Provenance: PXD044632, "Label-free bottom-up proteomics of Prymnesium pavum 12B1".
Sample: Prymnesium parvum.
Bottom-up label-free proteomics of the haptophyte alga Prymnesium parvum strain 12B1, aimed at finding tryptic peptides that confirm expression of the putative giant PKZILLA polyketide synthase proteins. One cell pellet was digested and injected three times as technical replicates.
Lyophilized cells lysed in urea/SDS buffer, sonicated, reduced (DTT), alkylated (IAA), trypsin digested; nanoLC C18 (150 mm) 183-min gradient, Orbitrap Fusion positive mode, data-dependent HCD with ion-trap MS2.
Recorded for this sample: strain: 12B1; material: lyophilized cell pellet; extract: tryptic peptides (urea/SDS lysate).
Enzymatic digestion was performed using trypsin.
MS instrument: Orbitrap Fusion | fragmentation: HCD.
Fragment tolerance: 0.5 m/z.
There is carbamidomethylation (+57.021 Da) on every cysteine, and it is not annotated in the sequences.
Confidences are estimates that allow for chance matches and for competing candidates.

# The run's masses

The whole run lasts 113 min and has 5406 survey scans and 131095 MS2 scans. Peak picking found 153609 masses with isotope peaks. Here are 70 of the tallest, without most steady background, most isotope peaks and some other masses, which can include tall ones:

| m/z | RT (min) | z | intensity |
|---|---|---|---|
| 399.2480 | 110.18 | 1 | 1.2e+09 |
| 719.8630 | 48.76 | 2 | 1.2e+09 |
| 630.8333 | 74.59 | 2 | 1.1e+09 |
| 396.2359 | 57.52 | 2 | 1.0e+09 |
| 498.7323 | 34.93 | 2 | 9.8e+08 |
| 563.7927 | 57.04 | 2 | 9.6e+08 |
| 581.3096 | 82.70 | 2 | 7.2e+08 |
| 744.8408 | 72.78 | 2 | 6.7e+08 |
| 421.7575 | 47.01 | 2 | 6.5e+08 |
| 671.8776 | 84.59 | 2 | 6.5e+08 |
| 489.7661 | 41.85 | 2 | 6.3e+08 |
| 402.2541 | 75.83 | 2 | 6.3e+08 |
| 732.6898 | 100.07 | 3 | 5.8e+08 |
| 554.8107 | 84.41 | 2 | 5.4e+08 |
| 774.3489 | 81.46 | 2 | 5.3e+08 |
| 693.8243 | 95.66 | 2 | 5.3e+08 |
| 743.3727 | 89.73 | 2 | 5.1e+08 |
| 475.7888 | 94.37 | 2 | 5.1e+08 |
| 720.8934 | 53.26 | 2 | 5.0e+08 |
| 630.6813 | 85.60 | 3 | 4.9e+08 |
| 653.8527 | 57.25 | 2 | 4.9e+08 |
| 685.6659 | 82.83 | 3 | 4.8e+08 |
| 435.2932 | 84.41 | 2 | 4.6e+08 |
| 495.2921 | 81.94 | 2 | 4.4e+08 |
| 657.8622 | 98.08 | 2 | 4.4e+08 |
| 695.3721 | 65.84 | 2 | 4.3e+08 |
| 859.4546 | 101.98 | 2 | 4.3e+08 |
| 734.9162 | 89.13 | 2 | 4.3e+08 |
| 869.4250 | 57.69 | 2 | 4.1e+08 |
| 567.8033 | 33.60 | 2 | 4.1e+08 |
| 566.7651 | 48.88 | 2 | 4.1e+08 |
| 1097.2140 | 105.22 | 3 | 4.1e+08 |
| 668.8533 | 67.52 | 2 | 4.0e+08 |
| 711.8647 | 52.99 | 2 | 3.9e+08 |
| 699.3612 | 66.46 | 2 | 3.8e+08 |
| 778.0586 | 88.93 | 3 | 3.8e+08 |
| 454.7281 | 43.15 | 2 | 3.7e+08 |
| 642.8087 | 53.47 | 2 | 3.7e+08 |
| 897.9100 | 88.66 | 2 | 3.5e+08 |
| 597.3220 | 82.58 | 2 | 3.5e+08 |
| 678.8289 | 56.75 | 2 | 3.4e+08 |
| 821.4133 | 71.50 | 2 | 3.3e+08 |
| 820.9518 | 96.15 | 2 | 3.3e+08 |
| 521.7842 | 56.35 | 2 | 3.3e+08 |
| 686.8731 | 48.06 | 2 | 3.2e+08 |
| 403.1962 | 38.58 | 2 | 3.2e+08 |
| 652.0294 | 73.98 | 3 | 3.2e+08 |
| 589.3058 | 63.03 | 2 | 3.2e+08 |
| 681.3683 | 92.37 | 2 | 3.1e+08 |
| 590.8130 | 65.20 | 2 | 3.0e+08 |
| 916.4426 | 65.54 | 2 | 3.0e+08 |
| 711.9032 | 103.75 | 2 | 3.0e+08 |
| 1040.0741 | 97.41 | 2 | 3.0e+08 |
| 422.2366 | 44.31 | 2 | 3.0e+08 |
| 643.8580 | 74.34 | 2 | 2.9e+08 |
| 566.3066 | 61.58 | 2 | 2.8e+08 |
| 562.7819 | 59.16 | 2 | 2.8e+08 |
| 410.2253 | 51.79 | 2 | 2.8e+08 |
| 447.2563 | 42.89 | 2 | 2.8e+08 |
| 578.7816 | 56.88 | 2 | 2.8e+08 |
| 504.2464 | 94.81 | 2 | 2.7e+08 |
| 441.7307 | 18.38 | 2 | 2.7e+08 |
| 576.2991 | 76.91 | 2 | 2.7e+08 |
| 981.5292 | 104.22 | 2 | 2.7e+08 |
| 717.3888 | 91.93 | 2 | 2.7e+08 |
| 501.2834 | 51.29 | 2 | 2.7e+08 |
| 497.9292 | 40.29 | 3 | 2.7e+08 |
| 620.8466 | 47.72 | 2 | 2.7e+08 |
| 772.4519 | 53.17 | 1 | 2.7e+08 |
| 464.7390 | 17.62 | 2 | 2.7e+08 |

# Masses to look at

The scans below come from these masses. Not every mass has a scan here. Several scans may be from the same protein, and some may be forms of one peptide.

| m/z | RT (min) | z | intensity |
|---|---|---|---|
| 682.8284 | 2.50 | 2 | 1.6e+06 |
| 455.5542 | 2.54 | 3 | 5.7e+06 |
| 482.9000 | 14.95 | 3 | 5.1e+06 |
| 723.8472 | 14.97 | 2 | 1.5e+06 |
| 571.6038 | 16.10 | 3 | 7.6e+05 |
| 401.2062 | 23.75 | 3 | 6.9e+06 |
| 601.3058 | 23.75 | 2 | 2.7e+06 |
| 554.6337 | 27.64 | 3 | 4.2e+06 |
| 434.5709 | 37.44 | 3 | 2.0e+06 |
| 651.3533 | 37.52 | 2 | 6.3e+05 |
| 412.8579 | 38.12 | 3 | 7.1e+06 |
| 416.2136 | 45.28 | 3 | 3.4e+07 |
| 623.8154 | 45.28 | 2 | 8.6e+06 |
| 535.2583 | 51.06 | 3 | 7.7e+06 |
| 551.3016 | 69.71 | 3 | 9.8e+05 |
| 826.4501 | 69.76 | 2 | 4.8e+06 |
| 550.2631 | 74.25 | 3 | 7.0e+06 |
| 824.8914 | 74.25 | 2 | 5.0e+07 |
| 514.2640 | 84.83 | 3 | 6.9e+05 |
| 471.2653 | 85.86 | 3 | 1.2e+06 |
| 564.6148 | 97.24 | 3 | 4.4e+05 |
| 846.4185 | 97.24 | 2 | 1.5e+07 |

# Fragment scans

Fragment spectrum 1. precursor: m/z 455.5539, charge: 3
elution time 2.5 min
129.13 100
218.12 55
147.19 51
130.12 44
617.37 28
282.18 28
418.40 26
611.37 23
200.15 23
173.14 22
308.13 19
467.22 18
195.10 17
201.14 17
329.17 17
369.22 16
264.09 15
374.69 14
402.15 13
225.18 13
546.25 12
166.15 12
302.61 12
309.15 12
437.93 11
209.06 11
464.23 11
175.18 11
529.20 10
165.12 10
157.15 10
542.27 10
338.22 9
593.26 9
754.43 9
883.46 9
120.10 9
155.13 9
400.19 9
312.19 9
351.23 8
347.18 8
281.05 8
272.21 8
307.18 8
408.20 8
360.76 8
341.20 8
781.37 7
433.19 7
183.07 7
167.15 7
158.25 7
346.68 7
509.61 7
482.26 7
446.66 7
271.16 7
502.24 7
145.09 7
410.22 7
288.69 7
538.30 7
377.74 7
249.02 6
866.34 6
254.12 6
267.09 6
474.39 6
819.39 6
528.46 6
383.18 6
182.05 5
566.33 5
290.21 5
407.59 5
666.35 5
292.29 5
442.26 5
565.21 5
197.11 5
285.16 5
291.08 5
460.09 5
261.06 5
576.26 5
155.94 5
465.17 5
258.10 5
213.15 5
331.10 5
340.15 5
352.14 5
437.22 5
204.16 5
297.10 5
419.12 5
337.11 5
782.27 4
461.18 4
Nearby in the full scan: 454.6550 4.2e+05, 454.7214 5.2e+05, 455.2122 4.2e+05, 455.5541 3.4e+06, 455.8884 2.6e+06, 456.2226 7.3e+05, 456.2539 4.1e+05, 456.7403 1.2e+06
Assignments:
y1	147.19
y2	218.12
y3	347.18
y4	418.40
y5	546.25
y6	617.37
y7	754.43
y8	883.46
y8(2+)	442.26
y10(2+)	542.27
b2	145.09
b3	282.18
b4	369.22
b5	482.26
b6	611.37
b7(2+)	374.69
b8	819.39
b8(2+)	410.22
y1-18	129.13
y2-18	200.15
b4-18	351.23
b5-18	464.23
Assignment: SGHSIEHAQAEAK
P(correct): 99%
Other candidates: n/a
Protein: Mitochondrial cytochrome c oxidase subunit VIa (AB1Y20_015281, A0AB34JWB2)

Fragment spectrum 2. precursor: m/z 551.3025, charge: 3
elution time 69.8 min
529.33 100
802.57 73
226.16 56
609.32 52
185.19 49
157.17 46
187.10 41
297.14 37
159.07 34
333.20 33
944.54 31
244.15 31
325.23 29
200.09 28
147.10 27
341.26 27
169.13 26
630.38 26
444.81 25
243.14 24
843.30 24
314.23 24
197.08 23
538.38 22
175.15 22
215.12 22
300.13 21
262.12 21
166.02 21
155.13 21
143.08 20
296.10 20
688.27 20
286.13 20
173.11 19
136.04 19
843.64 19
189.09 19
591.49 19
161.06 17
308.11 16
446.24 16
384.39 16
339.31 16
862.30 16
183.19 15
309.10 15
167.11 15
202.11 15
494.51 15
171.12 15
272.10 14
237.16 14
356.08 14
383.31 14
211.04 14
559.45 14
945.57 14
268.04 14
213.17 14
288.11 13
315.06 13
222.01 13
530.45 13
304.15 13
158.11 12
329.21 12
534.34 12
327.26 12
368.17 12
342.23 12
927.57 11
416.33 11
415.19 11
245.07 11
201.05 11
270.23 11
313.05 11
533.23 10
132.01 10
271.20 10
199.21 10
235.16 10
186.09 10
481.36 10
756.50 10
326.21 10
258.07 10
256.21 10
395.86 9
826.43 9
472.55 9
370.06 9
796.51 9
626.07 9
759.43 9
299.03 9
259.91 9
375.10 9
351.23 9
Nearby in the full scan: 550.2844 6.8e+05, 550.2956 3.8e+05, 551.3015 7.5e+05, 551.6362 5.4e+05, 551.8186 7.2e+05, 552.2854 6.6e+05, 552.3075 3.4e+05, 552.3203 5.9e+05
Assignments:
y1	147.10
y2	262.12
y3	333.20
y5	529.33
y7	756.50
y9	944.54
b2	185.19
b3	256.21
b6	481.36
b7	538.38
b8	609.32
y2-18	244.15
y8-17	826.43
a2	157.17
y5 iso1	530.45
y9 iso1	945.57
Assignment: LAAGAPGAVTSNLPVADK
P(correct): 99%
Other candidates: n/a
Protein: K Homology domain-containing protein (AB1Y20_010842, A0AB34IPN5)

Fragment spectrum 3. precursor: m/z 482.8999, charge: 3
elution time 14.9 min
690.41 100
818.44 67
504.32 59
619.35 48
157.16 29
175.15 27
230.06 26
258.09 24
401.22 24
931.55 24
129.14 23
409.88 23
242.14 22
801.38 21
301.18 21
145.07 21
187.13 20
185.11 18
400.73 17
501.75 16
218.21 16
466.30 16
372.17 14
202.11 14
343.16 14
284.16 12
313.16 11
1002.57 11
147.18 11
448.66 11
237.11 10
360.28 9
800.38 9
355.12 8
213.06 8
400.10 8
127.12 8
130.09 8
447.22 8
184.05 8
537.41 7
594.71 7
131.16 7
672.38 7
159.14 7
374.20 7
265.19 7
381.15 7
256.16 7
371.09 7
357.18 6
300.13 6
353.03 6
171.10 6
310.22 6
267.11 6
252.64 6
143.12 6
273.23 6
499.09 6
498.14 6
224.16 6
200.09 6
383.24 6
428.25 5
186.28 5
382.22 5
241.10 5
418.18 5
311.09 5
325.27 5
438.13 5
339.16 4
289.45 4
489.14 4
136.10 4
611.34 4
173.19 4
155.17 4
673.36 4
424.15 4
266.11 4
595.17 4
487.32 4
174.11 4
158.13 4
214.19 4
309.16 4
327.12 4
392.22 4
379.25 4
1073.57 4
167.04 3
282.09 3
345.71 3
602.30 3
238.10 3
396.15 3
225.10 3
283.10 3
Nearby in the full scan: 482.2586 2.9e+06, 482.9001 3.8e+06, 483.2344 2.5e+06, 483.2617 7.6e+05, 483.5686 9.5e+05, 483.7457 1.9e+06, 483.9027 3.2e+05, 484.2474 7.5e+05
Assignments:
y1	175.15
y3	360.28
y4	447.22
y5	504.32
y6	619.35
y7	690.41
y7(2+)	345.71
y8	818.44
y8(2+)	409.88
y9	931.55
y9(2+)	466.30
y10	1002.57
y10(2+)	501.75
y11	1073.57
y11(2+)	537.41
b2	145.07
b4	374.20
b8(2+)	379.25
y1-18	157.16
y5-17	487.32
y6-17	602.30
y8-17	801.38
y8-18(2+)	400.73
b2-18	127.12
b3-18	241.10
b3-17	242.14
b7-18	611.34
Assignment: GSNDAALQADGSGKR
P(correct): 99%
Other candidates: n/a
Protein: Uncharacterized protein (AB1Y20_011608, A0AB34IHX1)

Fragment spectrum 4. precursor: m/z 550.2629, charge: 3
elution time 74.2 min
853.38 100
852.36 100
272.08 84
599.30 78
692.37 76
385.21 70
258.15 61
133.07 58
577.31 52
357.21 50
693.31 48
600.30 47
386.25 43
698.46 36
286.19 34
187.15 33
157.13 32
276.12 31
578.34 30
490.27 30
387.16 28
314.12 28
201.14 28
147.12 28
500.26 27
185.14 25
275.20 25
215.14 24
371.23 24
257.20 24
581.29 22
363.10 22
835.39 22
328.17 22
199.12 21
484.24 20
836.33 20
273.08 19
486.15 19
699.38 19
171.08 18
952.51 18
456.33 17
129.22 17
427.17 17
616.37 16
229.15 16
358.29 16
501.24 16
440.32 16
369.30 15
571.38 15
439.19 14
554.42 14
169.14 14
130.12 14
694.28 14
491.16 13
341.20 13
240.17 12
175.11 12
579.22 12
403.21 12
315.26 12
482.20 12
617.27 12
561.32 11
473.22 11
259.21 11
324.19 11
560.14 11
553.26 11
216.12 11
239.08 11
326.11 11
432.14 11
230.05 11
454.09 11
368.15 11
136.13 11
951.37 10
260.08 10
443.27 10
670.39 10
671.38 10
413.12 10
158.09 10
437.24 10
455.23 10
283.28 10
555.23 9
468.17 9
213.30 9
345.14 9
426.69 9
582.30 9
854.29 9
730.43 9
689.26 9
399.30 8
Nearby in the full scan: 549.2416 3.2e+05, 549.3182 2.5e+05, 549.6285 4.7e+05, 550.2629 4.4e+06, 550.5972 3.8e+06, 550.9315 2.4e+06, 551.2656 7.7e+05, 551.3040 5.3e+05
Assignments:
y1	147.12
y2	275.20
y3	403.21
y4	490.27
y5	577.31
y6	692.37
y7	852.36
y7(2+)	426.69
y8	951.37
y12(2+)	689.26
b2	157.13
b3	272.08
b4	385.21
b5	484.24
b6	599.30
b7	698.46
b8(2+)	399.30
y2-18	257.20
y4-17	473.22
b6-18	581.29
y4 iso1	491.16
b6-18 iso1	582.30
b7 iso1	699.38
Assignment: VGDIVDVVCDSSQQK
P(correct): 99%
Other candidates: n/a
Protein: 60S ribosomal protein L21 (AB1Y20_018162, A0AB34JQV8)

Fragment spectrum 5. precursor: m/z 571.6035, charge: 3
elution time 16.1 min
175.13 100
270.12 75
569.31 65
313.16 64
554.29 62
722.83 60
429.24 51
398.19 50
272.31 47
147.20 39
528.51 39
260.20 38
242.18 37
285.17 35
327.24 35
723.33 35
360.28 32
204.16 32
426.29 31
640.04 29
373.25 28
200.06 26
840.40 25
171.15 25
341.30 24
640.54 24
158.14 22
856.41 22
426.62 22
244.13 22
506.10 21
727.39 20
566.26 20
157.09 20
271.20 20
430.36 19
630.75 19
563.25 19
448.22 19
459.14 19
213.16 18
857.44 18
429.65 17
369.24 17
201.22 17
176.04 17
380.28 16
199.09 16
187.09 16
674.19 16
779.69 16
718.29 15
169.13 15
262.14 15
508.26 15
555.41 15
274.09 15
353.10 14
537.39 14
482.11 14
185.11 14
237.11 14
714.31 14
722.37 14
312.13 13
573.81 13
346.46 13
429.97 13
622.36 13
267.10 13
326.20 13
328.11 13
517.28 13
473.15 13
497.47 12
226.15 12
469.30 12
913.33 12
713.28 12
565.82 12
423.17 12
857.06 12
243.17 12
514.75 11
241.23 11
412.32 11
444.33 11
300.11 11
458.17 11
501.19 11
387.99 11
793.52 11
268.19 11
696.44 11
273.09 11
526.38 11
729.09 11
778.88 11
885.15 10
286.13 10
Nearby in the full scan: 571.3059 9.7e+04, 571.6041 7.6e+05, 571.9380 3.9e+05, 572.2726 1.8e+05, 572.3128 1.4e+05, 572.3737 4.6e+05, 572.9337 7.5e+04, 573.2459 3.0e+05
Assignments:
y1	175.13
y2	272.31
y10(2+)	537.39
y14(2+)	722.37
b2	270.12
b5	569.31
b5(2+)	285.17
b7	727.39
b8	856.41
b9	913.33
y1-18	157.09
y1-17	158.14
a2	242.18
Assignment: [Acetyl]-ARPSDASEGSGNNRPR
P(correct): 99%
Other candidates: n/a
Protein: Histone deacetylase (AB1Y20_014259, A0AB34IG96)

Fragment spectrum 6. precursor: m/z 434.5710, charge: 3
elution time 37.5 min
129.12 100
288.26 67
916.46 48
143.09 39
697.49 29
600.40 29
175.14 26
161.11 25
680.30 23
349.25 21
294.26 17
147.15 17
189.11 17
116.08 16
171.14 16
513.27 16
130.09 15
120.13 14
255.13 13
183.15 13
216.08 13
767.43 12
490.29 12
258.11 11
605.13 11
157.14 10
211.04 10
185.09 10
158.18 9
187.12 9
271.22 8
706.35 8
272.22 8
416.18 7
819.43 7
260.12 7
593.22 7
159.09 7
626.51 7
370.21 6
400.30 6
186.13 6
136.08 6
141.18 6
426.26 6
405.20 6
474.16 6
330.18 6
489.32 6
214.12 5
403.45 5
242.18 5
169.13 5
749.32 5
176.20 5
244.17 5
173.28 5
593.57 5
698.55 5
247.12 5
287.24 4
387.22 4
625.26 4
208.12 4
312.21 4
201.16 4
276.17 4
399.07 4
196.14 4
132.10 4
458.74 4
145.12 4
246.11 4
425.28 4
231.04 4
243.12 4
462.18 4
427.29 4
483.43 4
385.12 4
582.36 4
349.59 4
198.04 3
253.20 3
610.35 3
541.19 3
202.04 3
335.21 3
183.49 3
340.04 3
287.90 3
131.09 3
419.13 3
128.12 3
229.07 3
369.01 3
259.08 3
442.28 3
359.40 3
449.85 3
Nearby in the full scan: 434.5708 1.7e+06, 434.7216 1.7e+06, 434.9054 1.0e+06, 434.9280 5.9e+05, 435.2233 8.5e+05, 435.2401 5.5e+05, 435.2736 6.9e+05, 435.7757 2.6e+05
Assignments:
y1	175.14
y2	288.26
y4	490.29
y6	706.35
y7	819.43
y8	916.46
y8(2+)	458.74
b2	171.14
b3	258.11
b7	697.49
b7(2+)	349.25
y1-18	157.14
y2-17	271.22
a2	143.09
b7 iso1	698.55
Assignment: LGSKPLTDSDIR
P(correct): 99%
Other candidates: n/a
Protein: Hemerythrin-like domain-containing protein (AB1Y20_012473, A0AB34IKY2)

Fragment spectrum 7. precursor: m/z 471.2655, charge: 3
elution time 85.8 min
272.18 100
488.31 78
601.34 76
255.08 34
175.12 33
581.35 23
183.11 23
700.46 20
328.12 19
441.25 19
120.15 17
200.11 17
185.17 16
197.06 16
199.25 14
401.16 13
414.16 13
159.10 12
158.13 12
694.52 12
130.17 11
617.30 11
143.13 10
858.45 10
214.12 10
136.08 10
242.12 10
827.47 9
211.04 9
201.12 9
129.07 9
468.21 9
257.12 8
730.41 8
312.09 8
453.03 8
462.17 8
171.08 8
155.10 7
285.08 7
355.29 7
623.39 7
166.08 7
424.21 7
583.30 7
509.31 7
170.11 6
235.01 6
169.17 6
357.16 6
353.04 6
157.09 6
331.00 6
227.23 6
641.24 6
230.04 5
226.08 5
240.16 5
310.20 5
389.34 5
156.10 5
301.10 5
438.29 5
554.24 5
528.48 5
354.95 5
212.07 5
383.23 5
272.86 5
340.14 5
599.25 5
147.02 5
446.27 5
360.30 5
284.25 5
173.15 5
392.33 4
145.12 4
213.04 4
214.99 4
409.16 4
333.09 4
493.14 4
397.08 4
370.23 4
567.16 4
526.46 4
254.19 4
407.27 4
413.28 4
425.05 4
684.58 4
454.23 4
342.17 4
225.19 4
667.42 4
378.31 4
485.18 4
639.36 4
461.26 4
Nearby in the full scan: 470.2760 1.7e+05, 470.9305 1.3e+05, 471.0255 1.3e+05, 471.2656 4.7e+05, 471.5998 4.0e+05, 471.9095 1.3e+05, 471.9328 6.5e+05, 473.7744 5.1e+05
Assignments:
y1	175.12
y2	272.18
y3	401.16
y4	488.31
y5	601.34
y6	700.46
y8	858.45
b2	200.11
b3	328.12
b4	441.25
b5	554.24
y1-17	158.13
y2-18	254.19
y3-18	383.23
y5-18	583.30
b2-17	183.11
b3-18	310.20
b4-17	424.21
Assignment: AQQLISAVLSEPR
P(correct): 99%
Other candidates: n/a
Protein: K Homology domain-containing protein (AB1Y20_010842, A0AB34IPN5)

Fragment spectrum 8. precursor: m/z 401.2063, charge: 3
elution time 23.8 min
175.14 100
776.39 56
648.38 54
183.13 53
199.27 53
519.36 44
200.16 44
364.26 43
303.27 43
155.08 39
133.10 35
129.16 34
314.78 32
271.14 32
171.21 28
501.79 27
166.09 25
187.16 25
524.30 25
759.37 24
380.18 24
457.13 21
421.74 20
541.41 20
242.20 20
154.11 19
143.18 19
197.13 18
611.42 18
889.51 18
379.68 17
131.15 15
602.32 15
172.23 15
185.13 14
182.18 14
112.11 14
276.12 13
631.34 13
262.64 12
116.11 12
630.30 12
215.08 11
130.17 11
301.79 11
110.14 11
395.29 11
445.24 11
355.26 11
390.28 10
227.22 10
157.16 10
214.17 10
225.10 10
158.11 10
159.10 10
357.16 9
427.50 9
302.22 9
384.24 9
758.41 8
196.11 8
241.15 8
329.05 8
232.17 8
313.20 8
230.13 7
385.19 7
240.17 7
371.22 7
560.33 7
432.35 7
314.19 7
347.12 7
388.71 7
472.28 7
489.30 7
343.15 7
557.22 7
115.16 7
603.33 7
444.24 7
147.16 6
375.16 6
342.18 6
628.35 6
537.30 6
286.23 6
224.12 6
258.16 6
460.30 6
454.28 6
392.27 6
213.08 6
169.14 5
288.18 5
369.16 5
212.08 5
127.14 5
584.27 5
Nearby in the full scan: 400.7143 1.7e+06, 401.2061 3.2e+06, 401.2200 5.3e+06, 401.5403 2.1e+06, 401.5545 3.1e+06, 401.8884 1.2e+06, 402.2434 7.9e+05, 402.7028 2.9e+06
Assignments:
y1	175.14
y3	444.24
y4	541.41
y4(2+)	271.14
y5	628.35
y5(2+)	314.78
y6(2+)	364.26
y7(2+)	421.74
y8(2+)	501.79
y9(2+)	537.30
b7	758.41
b7(2+)	379.68
y2-18	313.20
b2-18	182.18
b2-17	183.13
b3-18	342.18
b3-17	343.15
b4-18	457.13
Assignment: QACDVSPIRR
P(correct): 99%
Other candidates: n/a
Protein: Small ribosomal subunit protein uS7 domain-containing protein (AB1Y20_010443, A0AB34IPS4)

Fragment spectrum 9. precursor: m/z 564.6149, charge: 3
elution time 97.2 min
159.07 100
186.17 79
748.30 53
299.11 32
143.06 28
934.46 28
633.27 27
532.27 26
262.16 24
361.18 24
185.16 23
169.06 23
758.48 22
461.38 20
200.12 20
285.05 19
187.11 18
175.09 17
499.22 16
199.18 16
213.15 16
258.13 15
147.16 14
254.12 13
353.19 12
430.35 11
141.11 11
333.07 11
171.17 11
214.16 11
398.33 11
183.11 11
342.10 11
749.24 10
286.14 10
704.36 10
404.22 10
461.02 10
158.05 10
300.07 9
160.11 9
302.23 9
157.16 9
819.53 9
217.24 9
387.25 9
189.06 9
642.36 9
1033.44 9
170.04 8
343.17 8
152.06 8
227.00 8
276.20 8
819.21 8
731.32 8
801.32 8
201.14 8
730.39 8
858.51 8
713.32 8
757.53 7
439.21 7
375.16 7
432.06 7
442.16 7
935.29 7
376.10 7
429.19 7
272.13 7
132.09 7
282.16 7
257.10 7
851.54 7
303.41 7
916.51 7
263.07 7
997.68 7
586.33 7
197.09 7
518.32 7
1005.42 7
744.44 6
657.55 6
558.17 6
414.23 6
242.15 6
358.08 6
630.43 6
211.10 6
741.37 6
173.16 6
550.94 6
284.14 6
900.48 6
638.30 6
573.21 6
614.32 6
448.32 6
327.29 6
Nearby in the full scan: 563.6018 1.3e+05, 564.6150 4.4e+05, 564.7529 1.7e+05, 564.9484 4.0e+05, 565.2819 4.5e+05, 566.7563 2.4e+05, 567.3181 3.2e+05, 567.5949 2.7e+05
Assignments:
y1	147.16
y2	276.20
y3	404.22
y4	461.38
y5	532.27
y6	633.27
y7	748.30
y8	934.46
y9	1033.44
b2	186.17
b3	299.11
b4	398.33
b7	758.48
y2-18	258.13
y3-17	387.25
y7-17	731.32
b2-17	169.06
b3-17	282.16
b6-17	642.36
a2	158.05
W immonium	159.07
y7 iso1	749.24
y8 iso1	935.29
Assignment: GQLVFNVWDTAGQEK
P(correct): 99%
Other candidates: n/a
Protein: GTP-binding nuclear protein (AB1Y20_018428, A0AB34JPX6)

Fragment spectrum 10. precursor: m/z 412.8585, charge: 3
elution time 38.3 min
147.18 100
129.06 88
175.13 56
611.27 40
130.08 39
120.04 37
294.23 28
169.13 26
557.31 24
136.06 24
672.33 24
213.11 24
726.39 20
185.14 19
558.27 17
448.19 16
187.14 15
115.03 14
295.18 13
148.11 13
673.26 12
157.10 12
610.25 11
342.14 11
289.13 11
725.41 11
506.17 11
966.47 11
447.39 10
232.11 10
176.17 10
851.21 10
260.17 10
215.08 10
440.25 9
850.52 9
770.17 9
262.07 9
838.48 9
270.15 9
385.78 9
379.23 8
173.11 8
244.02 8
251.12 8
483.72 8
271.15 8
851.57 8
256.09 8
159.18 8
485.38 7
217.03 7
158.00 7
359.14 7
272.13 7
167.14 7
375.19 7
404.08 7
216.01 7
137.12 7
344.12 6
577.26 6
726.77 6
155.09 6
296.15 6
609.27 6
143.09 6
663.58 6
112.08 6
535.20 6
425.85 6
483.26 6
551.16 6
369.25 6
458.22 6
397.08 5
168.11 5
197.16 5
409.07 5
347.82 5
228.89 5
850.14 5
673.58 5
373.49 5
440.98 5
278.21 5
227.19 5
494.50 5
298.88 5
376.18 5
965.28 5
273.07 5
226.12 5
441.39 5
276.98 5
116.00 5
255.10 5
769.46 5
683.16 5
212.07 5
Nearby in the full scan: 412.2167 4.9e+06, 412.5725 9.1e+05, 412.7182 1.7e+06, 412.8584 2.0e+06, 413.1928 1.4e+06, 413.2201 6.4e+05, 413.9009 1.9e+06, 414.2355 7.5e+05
Assignments:
y1	147.18
y2	294.23
y4	506.17
y7	850.52
y7(2+)	425.85
y8(2+)	483.26
b2	175.13
y1-18	129.06
b2-18	157.10
F immonium	120.04
Assignment: SSPDGMRPDFK
P(correct): 98%
Other candidates: n/a
Protein: V-type proton ATPase subunit C (AB1Y20_008614, A0AB34ITP9)

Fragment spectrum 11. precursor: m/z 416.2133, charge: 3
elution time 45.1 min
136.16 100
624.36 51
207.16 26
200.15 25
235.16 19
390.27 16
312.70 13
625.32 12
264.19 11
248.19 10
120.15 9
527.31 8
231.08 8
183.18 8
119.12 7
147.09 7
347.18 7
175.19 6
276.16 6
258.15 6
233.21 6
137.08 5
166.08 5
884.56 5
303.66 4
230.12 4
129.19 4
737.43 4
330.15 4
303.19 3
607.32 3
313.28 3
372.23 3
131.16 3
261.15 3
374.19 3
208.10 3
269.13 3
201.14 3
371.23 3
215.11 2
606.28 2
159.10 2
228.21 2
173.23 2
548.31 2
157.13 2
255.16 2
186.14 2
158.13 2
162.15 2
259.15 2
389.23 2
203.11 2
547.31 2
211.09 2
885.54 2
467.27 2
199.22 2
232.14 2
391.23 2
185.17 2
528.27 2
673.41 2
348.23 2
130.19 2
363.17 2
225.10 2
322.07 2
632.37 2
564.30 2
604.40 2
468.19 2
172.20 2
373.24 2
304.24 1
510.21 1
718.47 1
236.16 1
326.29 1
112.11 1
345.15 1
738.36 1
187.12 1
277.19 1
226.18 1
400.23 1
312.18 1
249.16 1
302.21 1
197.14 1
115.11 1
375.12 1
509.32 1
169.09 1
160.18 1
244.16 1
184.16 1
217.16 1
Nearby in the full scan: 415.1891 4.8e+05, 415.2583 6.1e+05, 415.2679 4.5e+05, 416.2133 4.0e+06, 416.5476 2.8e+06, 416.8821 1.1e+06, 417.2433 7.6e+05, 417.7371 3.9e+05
Assignments:
y1	175.19
y3	303.19
y4	390.27
y5	527.31
y5(2+)	264.19
y6	624.36
y7	737.43
y8	884.56
b2	235.16
y1-18	157.13
y4-18	372.23
a2	207.16
F immonium	120.15
Y immonium	136.16
y4 iso1	391.23
y5 iso1	528.27
y6 iso1	625.32
y7 iso1	738.36
y8 iso1	885.54
Assignment: YAQFIPHSAGR
P(correct): 99%
Other candidates: n/a
Protein: Small ribosomal subunit protein uS7 domain-containing protein (AB1Y20_010443, A0AB34IPS4)

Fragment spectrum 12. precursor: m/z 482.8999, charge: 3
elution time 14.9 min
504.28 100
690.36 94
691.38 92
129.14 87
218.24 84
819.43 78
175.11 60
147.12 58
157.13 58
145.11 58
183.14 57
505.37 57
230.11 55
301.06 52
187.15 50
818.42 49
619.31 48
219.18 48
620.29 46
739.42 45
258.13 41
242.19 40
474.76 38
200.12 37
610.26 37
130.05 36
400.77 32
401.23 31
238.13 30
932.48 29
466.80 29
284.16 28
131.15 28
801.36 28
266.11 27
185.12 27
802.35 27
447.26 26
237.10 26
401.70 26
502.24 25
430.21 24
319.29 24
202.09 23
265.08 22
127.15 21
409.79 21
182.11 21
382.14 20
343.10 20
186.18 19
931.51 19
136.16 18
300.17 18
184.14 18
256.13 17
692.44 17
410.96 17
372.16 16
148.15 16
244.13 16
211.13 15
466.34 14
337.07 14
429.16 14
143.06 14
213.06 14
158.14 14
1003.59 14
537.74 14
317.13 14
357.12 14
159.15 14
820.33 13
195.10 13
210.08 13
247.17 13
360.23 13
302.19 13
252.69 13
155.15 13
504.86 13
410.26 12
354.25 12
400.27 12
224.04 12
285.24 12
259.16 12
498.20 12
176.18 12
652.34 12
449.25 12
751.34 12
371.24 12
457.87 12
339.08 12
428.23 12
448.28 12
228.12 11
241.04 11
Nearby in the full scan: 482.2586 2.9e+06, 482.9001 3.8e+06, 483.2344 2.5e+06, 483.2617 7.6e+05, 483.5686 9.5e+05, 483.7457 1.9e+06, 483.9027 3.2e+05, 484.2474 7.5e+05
Same precursor as scan 3 and at about the same time. Shared peaks include that scan's y6, y7, y8, y8(2+), y9, y9(2+), y10(2+) and y11(2+).
Assignments:
y1	175.11
y3	360.23
y4	447.26
y5	504.28
y6	619.31
y7	690.36
y8	818.42
y8(2+)	409.79
y9	931.51
y9(2+)	466.34
y10(2+)	502.24
y11(2+)	537.74
b2	145.11
y1-18	157.13
y4-17	430.21
b4-17	357.12
b6-18	498.20
Assignment: GSNDAALQADGSGKR
P(correct): 99%
Other candidates: n/a
Protein: Uncharacterized protein (AB1Y20_011608, A0AB34IHX1)

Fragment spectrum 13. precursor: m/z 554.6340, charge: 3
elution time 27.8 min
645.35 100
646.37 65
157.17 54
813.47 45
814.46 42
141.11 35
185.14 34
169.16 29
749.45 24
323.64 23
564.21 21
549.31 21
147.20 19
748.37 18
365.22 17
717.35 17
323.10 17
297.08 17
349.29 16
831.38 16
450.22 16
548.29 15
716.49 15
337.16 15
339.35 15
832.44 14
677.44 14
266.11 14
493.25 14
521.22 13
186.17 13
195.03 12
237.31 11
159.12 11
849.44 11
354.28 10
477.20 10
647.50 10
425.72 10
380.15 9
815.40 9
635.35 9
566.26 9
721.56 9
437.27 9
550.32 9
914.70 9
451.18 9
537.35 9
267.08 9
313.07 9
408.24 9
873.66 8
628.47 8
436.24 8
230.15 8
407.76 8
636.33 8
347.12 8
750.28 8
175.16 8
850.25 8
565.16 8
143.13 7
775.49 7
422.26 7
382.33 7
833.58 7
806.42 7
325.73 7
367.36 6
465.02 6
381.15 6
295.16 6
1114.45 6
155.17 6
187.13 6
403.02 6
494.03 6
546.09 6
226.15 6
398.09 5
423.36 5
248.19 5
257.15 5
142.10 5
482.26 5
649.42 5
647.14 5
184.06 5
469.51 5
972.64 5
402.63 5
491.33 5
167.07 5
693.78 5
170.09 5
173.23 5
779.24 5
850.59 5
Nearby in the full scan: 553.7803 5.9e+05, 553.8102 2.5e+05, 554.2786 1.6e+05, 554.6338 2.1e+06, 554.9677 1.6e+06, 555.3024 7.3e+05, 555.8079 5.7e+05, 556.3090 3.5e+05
Assignments:
y1	147.20
y2	248.19
y3	349.29
y3(2+)	175.16
y4	477.20
y5	548.29
y6	645.35
y7	716.49
y8	813.47
y10(2+)	493.25
b2	185.14
b4	313.07
b5	450.22
b6	549.31
b7	677.44
b7(2+)	339.35
b8	748.37
b9	849.44
b9(2+)	425.72
y2-18	230.15
b2-18	167.07
b4-18	295.16
b16-18(2+)	749.45
a2	157.17
a5	422.26
b6 iso1	550.32
Assignment: LAAGHVQATPAPAQTTK
P(correct): 99%
Other candidates: n/a
Protein: PCI domain-containing protein (AB1Y20_010782, A0AB34IPH6)

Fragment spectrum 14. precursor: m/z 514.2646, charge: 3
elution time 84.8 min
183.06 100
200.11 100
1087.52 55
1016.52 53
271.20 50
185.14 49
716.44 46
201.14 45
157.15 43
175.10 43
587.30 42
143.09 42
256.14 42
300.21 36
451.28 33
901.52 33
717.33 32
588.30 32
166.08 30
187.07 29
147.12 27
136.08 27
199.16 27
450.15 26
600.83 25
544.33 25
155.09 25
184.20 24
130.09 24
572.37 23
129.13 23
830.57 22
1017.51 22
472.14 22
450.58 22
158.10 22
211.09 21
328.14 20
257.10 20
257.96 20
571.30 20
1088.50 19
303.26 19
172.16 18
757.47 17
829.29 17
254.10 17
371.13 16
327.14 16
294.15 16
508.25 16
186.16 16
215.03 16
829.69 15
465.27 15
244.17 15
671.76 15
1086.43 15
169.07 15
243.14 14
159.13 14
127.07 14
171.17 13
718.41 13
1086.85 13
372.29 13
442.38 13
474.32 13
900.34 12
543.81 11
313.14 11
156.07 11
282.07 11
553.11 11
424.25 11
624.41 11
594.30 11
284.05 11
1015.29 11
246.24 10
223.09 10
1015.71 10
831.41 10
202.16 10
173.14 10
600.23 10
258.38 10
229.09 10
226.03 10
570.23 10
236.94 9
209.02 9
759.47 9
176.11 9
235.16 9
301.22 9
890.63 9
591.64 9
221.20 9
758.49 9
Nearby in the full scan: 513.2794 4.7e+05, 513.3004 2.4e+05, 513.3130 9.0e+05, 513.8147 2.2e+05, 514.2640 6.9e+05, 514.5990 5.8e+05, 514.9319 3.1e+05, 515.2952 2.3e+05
Assignments:
y1	175.10
y2	303.26
y3	450.15
y4	587.30
y5	716.44
y9(2+)	543.81
y10(2+)	600.23
b2	200.11
b3	271.20
y1-18	157.15
y4-17	570.23
b2-17	183.06
b3-17	254.10
a2	172.16
a3	243.14
Assignment: AQAALADALEHFQR
P(correct): 99%
Other candidates: n/a
Protein: WW domain-containing protein (AB1Y20_002640, A0AB34J9M6)

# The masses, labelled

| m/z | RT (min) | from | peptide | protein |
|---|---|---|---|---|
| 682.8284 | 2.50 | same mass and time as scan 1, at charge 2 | SGHSIEHAQAEAK | Mitochondrial cytochrome c oxidase subunit VIa (A0AB34JWB2) |
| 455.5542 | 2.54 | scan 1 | SGHSIEHAQAEAK | Mitochondrial cytochrome c oxidase subunit VIa (A0AB34JWB2) |
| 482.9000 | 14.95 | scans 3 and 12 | GSNDAALQADGSGKR | Uncharacterized protein (A0AB34IHX1) |
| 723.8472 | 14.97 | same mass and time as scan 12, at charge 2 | GSNDAALQADGSGKR | Uncharacterized protein (A0AB34IHX1) |
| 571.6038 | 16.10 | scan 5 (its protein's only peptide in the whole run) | [Acetyl]-ARPSDASEGSGNNRPR | Histone deacetylase (A0AB34IG96) (rests on one peptide) |
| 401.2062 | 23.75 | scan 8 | QACDVSPIRR | Small ribosomal subunit protein uS7 domain-containing protein (A0AB34IPS4) |
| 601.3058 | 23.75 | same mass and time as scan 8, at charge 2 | QACDVSPIRR | Small ribosomal subunit protein uS7 domain-containing protein (A0AB34IPS4) |
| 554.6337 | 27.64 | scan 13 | LAAGHVQATPAPAQTTK | PCI domain-containing protein (A0AB34IPH6) |
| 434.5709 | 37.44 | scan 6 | LGSKPLTDSDIR | Hemerythrin-like domain-containing protein (A0AB34IKY2) |
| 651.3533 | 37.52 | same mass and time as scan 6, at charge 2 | LGSKPLTDSDIR | Hemerythrin-like domain-containing protein (A0AB34IKY2) |
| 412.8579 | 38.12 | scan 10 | SSPDGMRPDFK | V-type proton ATPase subunit C (A0AB34ITP9) |
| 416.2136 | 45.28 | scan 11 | YAQFIPHSAGR | Small ribosomal subunit protein uS7 domain-containing protein (A0AB34IPS4) |
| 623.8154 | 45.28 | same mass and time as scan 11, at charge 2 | YAQFIPHSAGR | Small ribosomal subunit protein uS7 domain-containing protein (A0AB34IPS4) |
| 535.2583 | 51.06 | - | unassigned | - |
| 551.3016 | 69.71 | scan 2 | LAAGAPGAVTSNLPVADK | K Homology domain-containing protein (A0AB34IPN5) |
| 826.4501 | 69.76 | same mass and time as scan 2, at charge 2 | LAAGAPGAVTSNLPVADK | K Homology domain-containing protein (A0AB34IPN5) |
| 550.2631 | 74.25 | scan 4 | VGDIVDVVCDSSQQK | 60S ribosomal protein L21 (A0AB34JQV8) |
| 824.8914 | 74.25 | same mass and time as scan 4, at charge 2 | VGDIVDVVCDSSQQK | 60S ribosomal protein L21 (A0AB34JQV8) |
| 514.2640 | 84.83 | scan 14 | AQAALADALEHFQR | WW domain-containing protein (A0AB34J9M6) |
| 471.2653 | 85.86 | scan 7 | AQQLISAVLSEPR | K Homology domain-containing protein (A0AB34IPN5) |
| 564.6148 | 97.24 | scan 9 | GQLVFNVWDTAGQEK | GTP-binding nuclear protein (A0AB34JPX6) |
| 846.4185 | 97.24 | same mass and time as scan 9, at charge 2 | GQLVFNVWDTAGQEK | GTP-binding nuclear protein (A0AB34JPX6) |

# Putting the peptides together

- Scans 2 and 7: 2 peptides of K Homology domain-containing protein (AB1Y20_010842, A0AB34IPN5). These scans cover residues 97-109 and 290-307 of its 445 residues.
- Scans 8 and 11: 2 peptides of Small ribosomal subunit protein uS7 domain-containing protein (AB1Y20_010443, A0AB34IPS4). These scans cover residues 36-46 and 128-137 of its 195 residues.